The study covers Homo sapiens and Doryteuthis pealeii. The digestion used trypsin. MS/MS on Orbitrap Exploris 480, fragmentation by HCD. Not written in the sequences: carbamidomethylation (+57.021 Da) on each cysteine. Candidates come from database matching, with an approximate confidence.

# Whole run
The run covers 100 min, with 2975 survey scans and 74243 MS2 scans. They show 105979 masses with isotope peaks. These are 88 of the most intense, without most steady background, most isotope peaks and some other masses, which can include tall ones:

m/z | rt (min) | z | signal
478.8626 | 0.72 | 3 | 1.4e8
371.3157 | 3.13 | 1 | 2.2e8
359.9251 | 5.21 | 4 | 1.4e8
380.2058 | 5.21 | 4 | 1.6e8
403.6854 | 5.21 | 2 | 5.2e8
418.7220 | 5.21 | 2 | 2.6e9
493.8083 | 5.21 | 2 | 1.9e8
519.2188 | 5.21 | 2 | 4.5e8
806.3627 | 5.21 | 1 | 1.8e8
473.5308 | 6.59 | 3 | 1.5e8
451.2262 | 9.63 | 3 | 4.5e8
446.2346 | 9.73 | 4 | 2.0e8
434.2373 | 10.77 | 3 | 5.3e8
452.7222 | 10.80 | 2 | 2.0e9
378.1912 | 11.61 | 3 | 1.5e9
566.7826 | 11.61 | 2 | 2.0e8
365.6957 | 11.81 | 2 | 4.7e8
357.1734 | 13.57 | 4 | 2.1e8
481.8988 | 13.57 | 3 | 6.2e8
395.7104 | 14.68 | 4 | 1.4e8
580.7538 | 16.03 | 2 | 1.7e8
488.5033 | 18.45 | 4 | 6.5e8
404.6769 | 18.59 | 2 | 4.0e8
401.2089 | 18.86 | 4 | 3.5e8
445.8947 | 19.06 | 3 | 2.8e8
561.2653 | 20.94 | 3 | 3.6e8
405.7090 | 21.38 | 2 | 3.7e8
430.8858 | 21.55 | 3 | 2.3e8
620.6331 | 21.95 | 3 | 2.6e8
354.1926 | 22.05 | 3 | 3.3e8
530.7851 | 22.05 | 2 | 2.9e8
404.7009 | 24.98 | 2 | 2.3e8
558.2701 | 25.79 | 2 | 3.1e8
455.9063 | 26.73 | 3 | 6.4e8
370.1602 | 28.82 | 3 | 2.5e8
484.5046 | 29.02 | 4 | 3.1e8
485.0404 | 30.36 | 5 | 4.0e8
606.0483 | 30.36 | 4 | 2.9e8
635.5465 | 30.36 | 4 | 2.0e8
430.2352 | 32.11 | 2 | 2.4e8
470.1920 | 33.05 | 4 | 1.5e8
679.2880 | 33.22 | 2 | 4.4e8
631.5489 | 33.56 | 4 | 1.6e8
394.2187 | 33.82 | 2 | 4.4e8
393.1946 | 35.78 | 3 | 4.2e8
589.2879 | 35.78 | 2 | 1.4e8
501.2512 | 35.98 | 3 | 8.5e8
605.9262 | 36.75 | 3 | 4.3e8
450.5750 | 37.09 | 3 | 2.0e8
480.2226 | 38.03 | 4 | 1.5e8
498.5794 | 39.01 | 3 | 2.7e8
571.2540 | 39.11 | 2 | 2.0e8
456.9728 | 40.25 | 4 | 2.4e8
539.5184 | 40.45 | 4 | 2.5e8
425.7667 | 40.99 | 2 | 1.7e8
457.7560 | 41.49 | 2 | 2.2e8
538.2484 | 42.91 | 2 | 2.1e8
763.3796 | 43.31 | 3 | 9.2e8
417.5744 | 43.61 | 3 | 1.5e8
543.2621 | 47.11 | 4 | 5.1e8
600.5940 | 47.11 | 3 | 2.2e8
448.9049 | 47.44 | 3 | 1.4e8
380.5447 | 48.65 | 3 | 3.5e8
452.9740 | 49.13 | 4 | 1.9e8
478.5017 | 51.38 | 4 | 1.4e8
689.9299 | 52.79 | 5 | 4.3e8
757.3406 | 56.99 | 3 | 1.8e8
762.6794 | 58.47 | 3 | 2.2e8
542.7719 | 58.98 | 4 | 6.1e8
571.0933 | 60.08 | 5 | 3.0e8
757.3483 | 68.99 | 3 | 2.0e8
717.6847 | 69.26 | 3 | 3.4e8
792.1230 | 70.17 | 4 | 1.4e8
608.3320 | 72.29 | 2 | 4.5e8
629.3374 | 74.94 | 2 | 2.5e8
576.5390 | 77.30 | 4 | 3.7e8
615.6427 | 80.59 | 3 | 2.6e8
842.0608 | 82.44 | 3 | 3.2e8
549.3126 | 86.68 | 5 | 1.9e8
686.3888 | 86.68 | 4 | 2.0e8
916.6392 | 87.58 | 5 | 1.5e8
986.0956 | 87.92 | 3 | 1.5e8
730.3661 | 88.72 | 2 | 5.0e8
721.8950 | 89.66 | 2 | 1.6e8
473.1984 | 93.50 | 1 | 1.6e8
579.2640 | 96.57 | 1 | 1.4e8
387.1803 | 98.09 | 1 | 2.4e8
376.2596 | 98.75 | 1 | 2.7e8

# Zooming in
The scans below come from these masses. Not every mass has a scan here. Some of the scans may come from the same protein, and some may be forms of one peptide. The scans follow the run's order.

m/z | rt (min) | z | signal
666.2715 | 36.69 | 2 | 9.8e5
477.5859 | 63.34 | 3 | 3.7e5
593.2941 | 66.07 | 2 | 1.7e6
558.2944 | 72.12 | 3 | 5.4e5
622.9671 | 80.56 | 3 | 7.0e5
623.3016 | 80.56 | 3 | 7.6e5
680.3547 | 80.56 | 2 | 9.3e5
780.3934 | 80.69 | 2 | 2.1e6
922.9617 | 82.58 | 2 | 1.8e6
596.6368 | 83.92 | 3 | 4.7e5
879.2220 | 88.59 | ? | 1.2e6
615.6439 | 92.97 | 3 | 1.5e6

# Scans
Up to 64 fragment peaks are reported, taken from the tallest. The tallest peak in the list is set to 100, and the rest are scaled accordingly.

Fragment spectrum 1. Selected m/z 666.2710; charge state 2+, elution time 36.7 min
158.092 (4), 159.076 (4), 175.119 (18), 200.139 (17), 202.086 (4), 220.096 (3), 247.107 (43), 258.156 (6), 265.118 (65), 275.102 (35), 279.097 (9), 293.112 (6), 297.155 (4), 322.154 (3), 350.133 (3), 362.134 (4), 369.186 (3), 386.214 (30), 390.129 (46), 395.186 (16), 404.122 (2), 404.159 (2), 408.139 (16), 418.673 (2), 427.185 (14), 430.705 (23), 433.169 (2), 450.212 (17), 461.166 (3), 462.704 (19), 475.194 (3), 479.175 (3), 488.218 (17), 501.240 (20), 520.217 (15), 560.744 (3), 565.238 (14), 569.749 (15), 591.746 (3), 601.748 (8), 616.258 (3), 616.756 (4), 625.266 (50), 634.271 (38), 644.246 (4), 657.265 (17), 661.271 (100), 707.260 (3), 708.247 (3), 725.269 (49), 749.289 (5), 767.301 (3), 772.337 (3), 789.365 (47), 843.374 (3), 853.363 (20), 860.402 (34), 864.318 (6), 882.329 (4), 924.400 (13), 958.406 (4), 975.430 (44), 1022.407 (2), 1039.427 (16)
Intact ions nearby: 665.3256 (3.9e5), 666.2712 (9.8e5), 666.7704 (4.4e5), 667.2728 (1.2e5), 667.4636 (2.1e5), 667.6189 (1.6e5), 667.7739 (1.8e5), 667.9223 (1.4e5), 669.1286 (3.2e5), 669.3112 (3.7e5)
Ion assignments:
158.092	y1-NH3
175.119	y1
200.139	internal AK
258.156	y2-CH4SO
265.118	a2
275.102	b2-H2O
279.097	internal YD
293.112	b2
322.154	y2
350.133	internal YDA
386.214	y3-CH4SO
390.129	b3-H2O
395.186	y6-CH4SO^2
404.122	internal CDQ
404.159	internal KCD
408.139	b3
418.673	y6-NH3^2
427.185	y6^2
430.705	y7-CH4SO^2
450.212	y3
461.166	b4-H2O
462.704	y7^2
475.194	internal DAKC
479.175	b4
488.218	y8-CH4SO^2
501.240	y4-CH4SO
520.217	y8^2
565.238	y4
569.749	y9-CH4SO^2
601.748	y9^2
634.271	precursor-CH4SO^2
657.265	precursor-H2O^2
661.271	y5-CH4SO
707.260	y5-H2O
708.247	y5-NH3
725.269	y5
749.289	b6-H2O
767.301	b6
789.365	y6-CH4SO
853.363	y6
860.402	y7-CH4SO
864.318	b7-H2O
882.329	b7
924.400	y7
975.430	y8-CH4SO
1022.407	y8-NH3
1039.427	y8
Sequence: EYDAKCDQM[Oxidation]R - 99%
Source protein: 70 kDa neurofilament protein (Q01241, Doryteuthis pealeii)

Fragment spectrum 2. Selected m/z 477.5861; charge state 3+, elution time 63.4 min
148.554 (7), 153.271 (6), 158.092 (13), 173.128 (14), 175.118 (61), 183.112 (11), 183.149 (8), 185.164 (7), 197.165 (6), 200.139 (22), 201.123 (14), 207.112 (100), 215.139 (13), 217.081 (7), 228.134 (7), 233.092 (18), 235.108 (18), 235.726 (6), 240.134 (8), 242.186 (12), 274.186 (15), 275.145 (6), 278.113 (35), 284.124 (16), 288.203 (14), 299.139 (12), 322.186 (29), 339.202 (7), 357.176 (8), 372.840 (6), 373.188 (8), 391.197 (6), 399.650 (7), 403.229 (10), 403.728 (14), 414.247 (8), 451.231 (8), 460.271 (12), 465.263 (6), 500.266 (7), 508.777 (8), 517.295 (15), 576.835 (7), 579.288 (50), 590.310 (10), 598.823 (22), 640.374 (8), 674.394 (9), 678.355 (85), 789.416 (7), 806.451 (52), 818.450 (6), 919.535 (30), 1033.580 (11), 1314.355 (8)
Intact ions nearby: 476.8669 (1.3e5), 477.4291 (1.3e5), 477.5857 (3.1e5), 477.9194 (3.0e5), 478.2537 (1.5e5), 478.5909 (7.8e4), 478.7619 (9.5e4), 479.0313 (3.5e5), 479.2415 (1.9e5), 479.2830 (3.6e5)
Ion assignments:
158.092	y1-NH3
175.118	y1
200.139	internal NL-CO
207.112	a2
228.134	internal NL
235.108	b2
242.186	internal LK
278.113	internal YN
322.186	y2
357.176	internal VQE
391.197	internal YNL
403.728	y6^2
451.231	y3
460.271	y7^2
508.777	y8-NH3^2
517.295	y8^2
579.288	y4
590.310	y9-NH3^2
598.823	y9^2
678.355	y5
789.416	y6-NH3
806.451	y6
919.535	y7
1033.580	y8
Sequence: AYYNLKVQEFR - 99%
Source protein: 70 kDa neurofilament protein (Q01241, Doryteuthis pealeii)

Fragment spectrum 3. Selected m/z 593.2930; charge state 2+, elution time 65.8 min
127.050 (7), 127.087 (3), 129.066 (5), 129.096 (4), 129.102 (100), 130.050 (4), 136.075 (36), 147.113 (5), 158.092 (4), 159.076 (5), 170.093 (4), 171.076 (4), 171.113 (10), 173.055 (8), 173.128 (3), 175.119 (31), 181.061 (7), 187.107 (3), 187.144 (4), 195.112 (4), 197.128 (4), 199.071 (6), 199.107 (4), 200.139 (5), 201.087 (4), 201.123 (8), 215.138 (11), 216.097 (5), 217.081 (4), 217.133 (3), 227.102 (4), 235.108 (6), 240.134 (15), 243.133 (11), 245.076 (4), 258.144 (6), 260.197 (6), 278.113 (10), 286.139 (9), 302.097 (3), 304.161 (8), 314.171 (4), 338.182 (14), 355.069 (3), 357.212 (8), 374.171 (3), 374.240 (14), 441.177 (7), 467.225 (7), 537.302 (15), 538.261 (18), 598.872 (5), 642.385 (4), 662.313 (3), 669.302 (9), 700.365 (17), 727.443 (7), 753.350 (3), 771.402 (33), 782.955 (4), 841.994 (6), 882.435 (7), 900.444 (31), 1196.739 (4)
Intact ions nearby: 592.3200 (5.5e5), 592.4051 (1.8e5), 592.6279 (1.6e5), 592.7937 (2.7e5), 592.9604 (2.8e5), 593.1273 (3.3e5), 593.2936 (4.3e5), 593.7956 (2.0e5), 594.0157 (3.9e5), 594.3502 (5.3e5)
Ion assignments:
129.102	y1-H2O
136.075	imm(Y)
147.113	y1
173.055	b2
258.144	a3
260.197	y2
286.139	b3
314.171	internal IEA
357.212	y3-NH3
374.240	y3
441.177	internal YYN
537.302	y4
700.365	y5
771.402	y6
882.435	y7-H2O
900.444	y7
Sequence: GDIEAYYNLK - 99%
Source protein: 70 kDa neurofilament protein (Q01241, Doryteuthis pealeii)

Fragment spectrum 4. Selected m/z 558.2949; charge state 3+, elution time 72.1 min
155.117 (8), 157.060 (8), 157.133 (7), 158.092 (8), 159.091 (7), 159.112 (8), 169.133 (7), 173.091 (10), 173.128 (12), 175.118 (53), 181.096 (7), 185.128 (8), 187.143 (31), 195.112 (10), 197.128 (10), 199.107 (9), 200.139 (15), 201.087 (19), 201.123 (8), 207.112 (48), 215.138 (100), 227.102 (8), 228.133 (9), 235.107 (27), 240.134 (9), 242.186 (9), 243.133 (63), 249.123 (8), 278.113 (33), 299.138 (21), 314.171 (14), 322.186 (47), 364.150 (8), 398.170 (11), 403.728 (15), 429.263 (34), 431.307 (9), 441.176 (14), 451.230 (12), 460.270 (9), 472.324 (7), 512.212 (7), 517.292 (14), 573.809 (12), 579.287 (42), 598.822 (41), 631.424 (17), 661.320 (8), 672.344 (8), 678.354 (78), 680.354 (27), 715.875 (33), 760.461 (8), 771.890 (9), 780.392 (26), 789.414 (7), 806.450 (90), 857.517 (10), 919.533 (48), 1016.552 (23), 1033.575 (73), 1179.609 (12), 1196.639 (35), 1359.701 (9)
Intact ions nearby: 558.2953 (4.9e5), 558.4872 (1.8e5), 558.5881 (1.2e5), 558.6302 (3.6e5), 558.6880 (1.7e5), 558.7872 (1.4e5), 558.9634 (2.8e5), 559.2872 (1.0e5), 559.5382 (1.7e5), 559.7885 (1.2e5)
Against scan 2, this peptide measures about 242.13 Da heavier. Recurring here: that scan's y5, y6, y6^2, y7, y7^2, y8, y8^2 and y9^2.
Ion assignments:
158.092	y1-NH3
173.091	internal EA-CO
175.118	y1
200.139	internal NL-CO
201.087	internal EA
207.112	internal AY-CO
215.138	a2
228.133	internal NL
235.107	internal AY
242.186	internal LK
243.133	b2
278.113	internal YN
314.171	b3
322.186	y2
364.150	internal EAY
398.170	internal AYY
403.728	y6^2
441.176	internal YYN
451.230	y3
460.270	y7^2
512.212	internal AYYN
517.292	y8^2
579.287	y4
598.822	y9^2
678.354	y5
680.354	y10^2
715.875	y11^2
780.392	y12^2
806.450	y6
919.533	y7
1016.552	y8-NH3
1033.575	y8
1179.609	y9-NH3
1196.639	y9
1359.701	y10
Sequence: IEAYYNLKVQEFR - 99%
Source protein: 70 kDa neurofilament protein (Q01241, Doryteuthis pealeii)

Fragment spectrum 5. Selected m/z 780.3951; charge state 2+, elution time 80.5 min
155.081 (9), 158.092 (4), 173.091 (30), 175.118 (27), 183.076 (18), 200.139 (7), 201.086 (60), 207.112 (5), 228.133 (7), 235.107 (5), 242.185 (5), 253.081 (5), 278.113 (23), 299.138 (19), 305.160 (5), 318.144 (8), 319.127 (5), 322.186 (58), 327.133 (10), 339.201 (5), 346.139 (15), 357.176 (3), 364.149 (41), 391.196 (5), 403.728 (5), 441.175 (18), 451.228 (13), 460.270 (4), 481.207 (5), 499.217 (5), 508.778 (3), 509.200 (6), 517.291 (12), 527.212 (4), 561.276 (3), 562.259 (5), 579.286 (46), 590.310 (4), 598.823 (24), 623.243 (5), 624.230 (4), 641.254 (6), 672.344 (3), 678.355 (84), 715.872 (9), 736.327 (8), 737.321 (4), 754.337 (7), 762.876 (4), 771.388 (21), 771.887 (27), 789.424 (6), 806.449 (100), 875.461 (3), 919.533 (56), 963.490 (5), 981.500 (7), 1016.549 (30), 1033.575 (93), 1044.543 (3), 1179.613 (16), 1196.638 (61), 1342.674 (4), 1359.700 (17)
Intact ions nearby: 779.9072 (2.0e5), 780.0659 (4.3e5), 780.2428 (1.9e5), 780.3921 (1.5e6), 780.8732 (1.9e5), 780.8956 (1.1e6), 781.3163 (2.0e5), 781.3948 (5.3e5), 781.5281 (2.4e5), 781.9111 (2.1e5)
Compared with scan 4, this peptide measures about 113.09 Da lighter. Recurring here: that scan's y7, y7^2, y8, y8^2, y9, y9^2, y10 and y11^2. Moved by the same mass: scan 4's b3 to 201.086 (b2 here).
Ion assignments:
158.092	y1-NH3
173.091	a2
175.118	y1
183.076	b2-H2O
200.139	internal NL-CO
201.086	b2
207.112	internal AY-CO
228.133	internal NL
235.107	internal AY
242.185	internal LK
278.113	internal YN
299.138	internal YY-CO
305.160	y2-NH3
322.186	y2
327.133	internal YY
346.139	b3-H2O
357.176	internal VQE
364.149	b3
391.196	internal YNL
403.728	y6^2
441.175	internal YYN
451.228	y3
460.270	y7^2
499.217	a4
508.778	y8-NH3^2
509.200	b4-H2O
517.291	y8^2
527.212	b4
561.276	y4-H2O
562.259	y4-NH3
579.286	y4
590.310	y9-NH3^2
598.823	y9^2
623.243	b5-H2O
624.230	b5-NH3
641.254	b5
678.355	y5
715.872	y11^2
736.327	b6-H2O
754.337	b6
771.388	precursor-H2O^2
771.887	precursor-NH3^2
789.424	y6-NH3
806.449	y6
919.533	y7
963.490	b8-H2O
981.500	b8
1016.549	y8-NH3
1033.575	y8
1179.613	y9-NH3
1196.638	y9
1342.674	y10-NH3
1359.700	y10
Sequence: EAYYNLKVQEFR - 99%
Source protein: 70 kDa neurofilament protein (Q01241, Doryteuthis pealeii)

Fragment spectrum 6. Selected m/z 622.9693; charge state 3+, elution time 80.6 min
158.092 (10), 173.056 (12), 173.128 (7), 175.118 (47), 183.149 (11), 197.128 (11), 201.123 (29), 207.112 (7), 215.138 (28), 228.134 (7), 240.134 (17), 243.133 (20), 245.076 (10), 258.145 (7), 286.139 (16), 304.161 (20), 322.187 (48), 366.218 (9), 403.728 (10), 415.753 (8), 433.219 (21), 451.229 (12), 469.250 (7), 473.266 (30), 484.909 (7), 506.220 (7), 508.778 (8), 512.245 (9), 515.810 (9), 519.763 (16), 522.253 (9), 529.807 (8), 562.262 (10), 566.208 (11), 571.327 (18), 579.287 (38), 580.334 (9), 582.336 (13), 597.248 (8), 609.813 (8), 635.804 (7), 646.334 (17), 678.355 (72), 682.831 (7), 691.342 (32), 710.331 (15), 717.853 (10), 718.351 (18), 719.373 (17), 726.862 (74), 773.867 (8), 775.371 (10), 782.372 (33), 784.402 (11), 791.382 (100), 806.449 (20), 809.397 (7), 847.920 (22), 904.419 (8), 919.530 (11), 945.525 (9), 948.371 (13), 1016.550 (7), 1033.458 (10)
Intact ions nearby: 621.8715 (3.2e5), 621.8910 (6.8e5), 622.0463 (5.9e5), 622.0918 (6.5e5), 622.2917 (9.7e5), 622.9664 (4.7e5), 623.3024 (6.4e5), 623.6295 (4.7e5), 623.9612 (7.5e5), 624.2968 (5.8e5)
Ion assignments: no assignments
Sequence: unknown

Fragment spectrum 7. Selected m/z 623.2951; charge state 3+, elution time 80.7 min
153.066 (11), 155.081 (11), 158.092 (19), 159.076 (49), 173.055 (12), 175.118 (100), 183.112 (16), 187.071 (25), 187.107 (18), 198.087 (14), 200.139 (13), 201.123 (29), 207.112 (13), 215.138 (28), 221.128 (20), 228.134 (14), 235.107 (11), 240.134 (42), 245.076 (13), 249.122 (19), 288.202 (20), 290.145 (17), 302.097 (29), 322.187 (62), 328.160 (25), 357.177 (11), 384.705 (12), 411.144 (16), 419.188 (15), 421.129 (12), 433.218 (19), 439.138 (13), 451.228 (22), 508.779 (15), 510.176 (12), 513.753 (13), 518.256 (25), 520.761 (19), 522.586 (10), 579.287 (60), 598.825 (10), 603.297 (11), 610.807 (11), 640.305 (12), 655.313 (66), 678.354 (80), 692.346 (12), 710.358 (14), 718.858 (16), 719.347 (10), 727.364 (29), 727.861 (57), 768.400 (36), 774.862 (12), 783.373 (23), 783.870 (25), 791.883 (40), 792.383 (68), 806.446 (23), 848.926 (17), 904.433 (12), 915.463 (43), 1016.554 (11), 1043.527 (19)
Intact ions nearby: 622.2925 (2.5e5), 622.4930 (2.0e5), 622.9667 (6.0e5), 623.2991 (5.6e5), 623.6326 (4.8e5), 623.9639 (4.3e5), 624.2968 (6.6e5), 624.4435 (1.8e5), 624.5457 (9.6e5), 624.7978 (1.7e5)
Relative to scan 4, this peptide measures about 195.00 Da heavier. Shared peaks include that scan's y1, y2, y3, y4, y5, y6 and y9^2.
Ion assignments:
158.092	y1-NH3
175.118	y1
201.123	a2
290.145	y4^2
322.187	y2
357.177	internal VQE
433.218	y3-H2O
451.228	y3
508.779	y8-NH3^2
579.287	y4
598.825	y9^2
678.354	y5
806.446	y6
1016.554	y8-NH3
Sequence: DIEAY[Phospho]YNLKVQEFR - 90%; else DIEAYY[Phospho]NLKVQEFR - 5%
Source protein: 70 kDa neurofilament protein (Q01241, Doryteuthis pealeii)

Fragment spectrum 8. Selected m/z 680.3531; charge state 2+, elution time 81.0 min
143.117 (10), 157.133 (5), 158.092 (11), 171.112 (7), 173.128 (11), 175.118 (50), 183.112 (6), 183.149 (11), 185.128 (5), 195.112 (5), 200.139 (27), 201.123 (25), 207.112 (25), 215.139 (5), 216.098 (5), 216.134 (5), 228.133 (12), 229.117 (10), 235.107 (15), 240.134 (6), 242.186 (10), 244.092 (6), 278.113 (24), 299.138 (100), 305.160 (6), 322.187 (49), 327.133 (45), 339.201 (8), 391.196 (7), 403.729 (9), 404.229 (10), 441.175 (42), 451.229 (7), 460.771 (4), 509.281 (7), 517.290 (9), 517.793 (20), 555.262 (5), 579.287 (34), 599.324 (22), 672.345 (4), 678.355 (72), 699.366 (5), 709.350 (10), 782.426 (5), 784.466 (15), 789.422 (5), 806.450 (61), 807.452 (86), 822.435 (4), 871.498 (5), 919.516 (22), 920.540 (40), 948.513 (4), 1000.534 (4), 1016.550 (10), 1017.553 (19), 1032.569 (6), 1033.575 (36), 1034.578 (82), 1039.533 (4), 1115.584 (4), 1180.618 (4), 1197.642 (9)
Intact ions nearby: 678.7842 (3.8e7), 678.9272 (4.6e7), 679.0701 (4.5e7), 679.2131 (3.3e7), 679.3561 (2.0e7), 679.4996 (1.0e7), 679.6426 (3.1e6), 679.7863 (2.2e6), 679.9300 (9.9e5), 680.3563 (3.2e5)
Relative to scan 2, the neutral mass is about 71.04 Da lighter. Recurring here: scan 2's y2, y3, y4, y5, y6, y6^2, y8 and y8^2.
Ion assignments:
158.092	y1-NH3
175.118	y1
200.139	internal NL-CO
228.133	internal NL
242.186	internal LK
278.113	internal YN
299.138	a2
305.160	y2-NH3
322.187	y2
327.133	b2
391.196	internal YNL
403.729	y6^2
441.175	b3
451.229	y3
517.290	y8^2
579.287	y4
678.355	y5
789.422	y6-NH3
806.450	y6
1016.550	y8-NH3
1033.575	y8
Sequence: YYNLKVQEFR - 99%
Source protein: 70 kDa neurofilament protein (Q01241, Doryteuthis pealeii)

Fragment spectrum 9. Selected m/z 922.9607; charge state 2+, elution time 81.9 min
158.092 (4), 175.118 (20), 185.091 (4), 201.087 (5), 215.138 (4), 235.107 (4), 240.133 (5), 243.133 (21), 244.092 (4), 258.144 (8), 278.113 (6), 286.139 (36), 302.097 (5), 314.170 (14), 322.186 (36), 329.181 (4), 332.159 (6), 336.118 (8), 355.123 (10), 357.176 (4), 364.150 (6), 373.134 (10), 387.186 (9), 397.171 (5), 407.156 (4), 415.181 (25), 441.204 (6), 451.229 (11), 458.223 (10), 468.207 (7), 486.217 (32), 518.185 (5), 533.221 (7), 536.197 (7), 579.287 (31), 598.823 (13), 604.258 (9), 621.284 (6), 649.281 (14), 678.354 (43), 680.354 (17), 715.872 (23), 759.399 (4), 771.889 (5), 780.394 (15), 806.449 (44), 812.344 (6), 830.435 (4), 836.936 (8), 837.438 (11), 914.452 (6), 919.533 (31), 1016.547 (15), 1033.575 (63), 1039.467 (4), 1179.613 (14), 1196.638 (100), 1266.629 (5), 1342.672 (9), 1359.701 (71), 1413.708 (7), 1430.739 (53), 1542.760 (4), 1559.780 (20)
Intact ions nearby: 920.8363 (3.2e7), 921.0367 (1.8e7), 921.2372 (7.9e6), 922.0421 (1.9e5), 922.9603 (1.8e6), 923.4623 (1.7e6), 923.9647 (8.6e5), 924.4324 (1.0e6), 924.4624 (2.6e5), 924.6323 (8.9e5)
Against scan 4, the neutral mass is about 172.04 Da heavier. Recurring here: that scan's y7, y8, y9, y9^2, y10, y10^2, y11^2 and y12^2. Moved by the same mass: scan 4's b2 to 415.181 (b4 here), b3 to 486.217 (b5 here).
Ion assignments:
158.092	y1-NH3
175.118	y1
201.087	internal EA
215.138	internal IE-CO
235.107	internal AY
243.133	internal IE
258.144	a3
278.113	internal YN
286.139	b3
314.170	internal IEA
322.186	y2
357.176	internal VQE
364.150	internal EAY
387.186	a4
397.171	b4-H2O
415.181	b4
451.229	y3
458.223	a5
468.207	b5-H2O
486.217	b5
579.287	y4
598.823	y9^2
621.284	a6
649.281	b6
678.354	y5
680.354	y10^2
715.872	y11^2
780.394	y12^2
806.449	y6
812.344	b7
836.936	y13^2
837.438	y13^2 13C
914.452	precursor-NH3^2
919.533	y7
1016.547	y8-NH3
1033.575	y8
1039.467	b9
1179.613	y9-NH3
1196.638	y9
1266.629	b11
1342.672	y10-NH3
1359.701	y10
1413.708	y11-NH3
1430.739	y11
1542.760	y12-NH3
1559.780	y12
Sequence: GDIEAYYNLKVQEFR - 99%
Source protein: 70 kDa neurofilament protein (Q01241, Doryteuthis pealeii)

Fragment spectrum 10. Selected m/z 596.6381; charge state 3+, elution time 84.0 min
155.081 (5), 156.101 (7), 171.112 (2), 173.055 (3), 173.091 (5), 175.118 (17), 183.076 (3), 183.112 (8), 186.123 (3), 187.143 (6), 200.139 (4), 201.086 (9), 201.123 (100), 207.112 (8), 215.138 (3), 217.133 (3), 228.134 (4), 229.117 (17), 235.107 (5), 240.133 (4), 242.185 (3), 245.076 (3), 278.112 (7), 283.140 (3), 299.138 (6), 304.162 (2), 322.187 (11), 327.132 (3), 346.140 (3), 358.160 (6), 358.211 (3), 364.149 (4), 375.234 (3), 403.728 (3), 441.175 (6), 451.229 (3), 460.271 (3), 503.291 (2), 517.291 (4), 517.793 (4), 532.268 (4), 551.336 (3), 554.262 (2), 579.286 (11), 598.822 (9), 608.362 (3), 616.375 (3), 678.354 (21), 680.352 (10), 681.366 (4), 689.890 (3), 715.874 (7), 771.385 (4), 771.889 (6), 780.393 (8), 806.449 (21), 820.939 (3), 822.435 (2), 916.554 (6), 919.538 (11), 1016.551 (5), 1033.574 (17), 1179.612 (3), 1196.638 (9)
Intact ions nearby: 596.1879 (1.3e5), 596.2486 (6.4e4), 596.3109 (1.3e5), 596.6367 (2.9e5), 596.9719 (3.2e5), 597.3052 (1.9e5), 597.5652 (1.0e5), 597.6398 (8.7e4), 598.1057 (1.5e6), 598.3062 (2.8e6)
Relative to scan 9, this peptide measures about 57.01 Da lighter. Shared peaks include scan 9's y6, y7, y8, y9, y9^2, y10^2, y11^2 and y12^2. Shifted by that mass: scan 9's b3 to 229.117 (b2 here), b4 to 358.160 (b3 here).
Ion assignments:
173.091	internal EA-CO
175.118	y1
183.076	internal EA-H2O
200.139	internal NL-CO
201.086	internal EA
201.123	a2
207.112	internal AY-CO
228.134	internal NL
229.117	b2
235.107	internal AY
242.185	internal LK
278.112	internal YN
299.138	internal YY-CO
322.187	y2
327.132	internal YY
346.140	internal EAY-H2O
358.160	b3
364.149	internal EAY
403.728	y6^2
441.175	internal YYN
451.229	y3
460.271	y7^2
517.291	y8^2
517.793	y8^2 13C
554.262	internal YYNL
579.286	y4
598.822	y9^2
678.354	y5
680.352	y10^2
715.874	y11^2
771.385	y12-H2O^2
771.889	y12-H2O^2 13C
780.393	y12^2
806.449	y6
919.538	y7
1016.551	y8-NH3
1033.574	y8
1179.612	y9-NH3
1196.638	y9
Sequence: DIEAYYNLKVQEFR - 99%
Source protein: 70 kDa neurofilament protein (Q01241, Doryteuthis pealeii)

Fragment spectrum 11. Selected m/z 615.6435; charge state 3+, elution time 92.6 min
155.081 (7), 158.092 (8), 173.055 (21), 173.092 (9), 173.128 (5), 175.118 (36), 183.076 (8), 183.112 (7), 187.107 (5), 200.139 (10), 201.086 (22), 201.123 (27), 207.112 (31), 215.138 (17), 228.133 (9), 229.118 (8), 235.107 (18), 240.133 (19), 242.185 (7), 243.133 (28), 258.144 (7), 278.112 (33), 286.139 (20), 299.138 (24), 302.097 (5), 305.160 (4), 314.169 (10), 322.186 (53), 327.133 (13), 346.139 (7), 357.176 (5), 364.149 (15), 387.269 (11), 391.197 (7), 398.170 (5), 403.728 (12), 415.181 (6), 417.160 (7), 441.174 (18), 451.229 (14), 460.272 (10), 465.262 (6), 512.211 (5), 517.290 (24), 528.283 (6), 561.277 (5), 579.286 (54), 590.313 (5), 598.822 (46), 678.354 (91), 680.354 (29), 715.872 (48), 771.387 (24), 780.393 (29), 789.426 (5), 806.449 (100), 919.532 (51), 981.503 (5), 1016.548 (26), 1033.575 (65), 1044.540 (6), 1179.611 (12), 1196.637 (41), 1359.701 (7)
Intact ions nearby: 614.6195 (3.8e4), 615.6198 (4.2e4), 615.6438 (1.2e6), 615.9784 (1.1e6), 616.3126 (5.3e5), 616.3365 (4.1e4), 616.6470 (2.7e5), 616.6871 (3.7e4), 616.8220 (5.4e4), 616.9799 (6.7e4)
The same neutral mass as scan 9, at another charge, but 11 min later. Shared peaks include that scan's y7, y8, y9, y9^2, y10, y10^2, y11^2 and y12^2.
Ion assignments:
158.092	y1-NH3
173.055	b2
173.092	internal EA-CO
175.118	y1
183.076	internal EA-H2O
200.139	internal NL-CO
201.086	internal EA
201.123	internal DI-CO
207.112	internal AY-CO
215.138	internal IE-CO
228.133	internal NL
229.118	internal DI
235.107	internal AY
242.185	internal LK
243.133	internal IE
258.144	a3
278.112	internal YN
286.139	b3
299.138	internal YY-CO
305.160	y2-NH3
314.169	internal IEA
322.186	y2
327.133	internal YY
346.139	internal EAY-H2O
357.176	internal VQE
364.149	internal EAY
391.197	internal YNL
398.170	internal AYY
403.728	y6^2
415.181	b4
441.174	internal YYN
451.229	y3
460.272	y7^2
512.211	internal AYYN
517.290	y8^2
561.277	y4-H2O
579.286	y4
590.313	y9-NH3^2
598.822	y9^2
678.354	y5
680.354	y10^2
715.872	y11^2
771.387	y12-H2O^2
780.393	y12^2
789.426	y6-NH3
806.449	y6
919.532	y7
1016.548	y8-NH3
1033.575	y8
1179.611	y9-NH3
1196.637	y9
1359.701	y10
Sequence: GDIEAYYNLKVQEFR - 99%
Source protein: 70 kDa neurofilament protein (Q01241, Doryteuthis pealeii)

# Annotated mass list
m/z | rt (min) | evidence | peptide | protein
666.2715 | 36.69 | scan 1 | EYDAKCDQM[Oxidation]R | 70 kDa neurofilament protein (Q01241)
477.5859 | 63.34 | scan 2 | AYYNLKVQEFR | 70 kDa neurofilament protein (Q01241)
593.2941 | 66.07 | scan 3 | GDIEAYYNLK | 70 kDa neurofilament protein (Q01241)
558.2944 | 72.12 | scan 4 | IEAYYNLKVQEFR | 70 kDa neurofilament protein (Q01241)
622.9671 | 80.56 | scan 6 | no label | -
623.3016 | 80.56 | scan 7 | DIEAY[Phospho]YNLKVQEFR (site uncertain) | 70 kDa neurofilament protein (Q01241)
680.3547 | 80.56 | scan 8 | YYNLKVQEFR | 70 kDa neurofilament protein (Q01241)
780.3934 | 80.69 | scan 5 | EAYYNLKVQEFR | 70 kDa neurofilament protein (Q01241)
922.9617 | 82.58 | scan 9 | GDIEAYYNLKVQEFR | 70 kDa neurofilament protein (Q01241)
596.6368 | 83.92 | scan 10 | DIEAYYNLKVQEFR | 70 kDa neurofilament protein (Q01241)
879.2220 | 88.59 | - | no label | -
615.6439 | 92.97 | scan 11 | GDIEAYYNLKVQEFR | 70 kDa neurofilament protein (Q01241)

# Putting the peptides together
- Scans 1, 2, 3, 4, 5, 7, 8, 9, 10 and 11: 8 peptides of 70 kDa neurofilament protein (Q01241, Doryteuthis pealeii). These scans cover residues 313-337 of its 615 residues.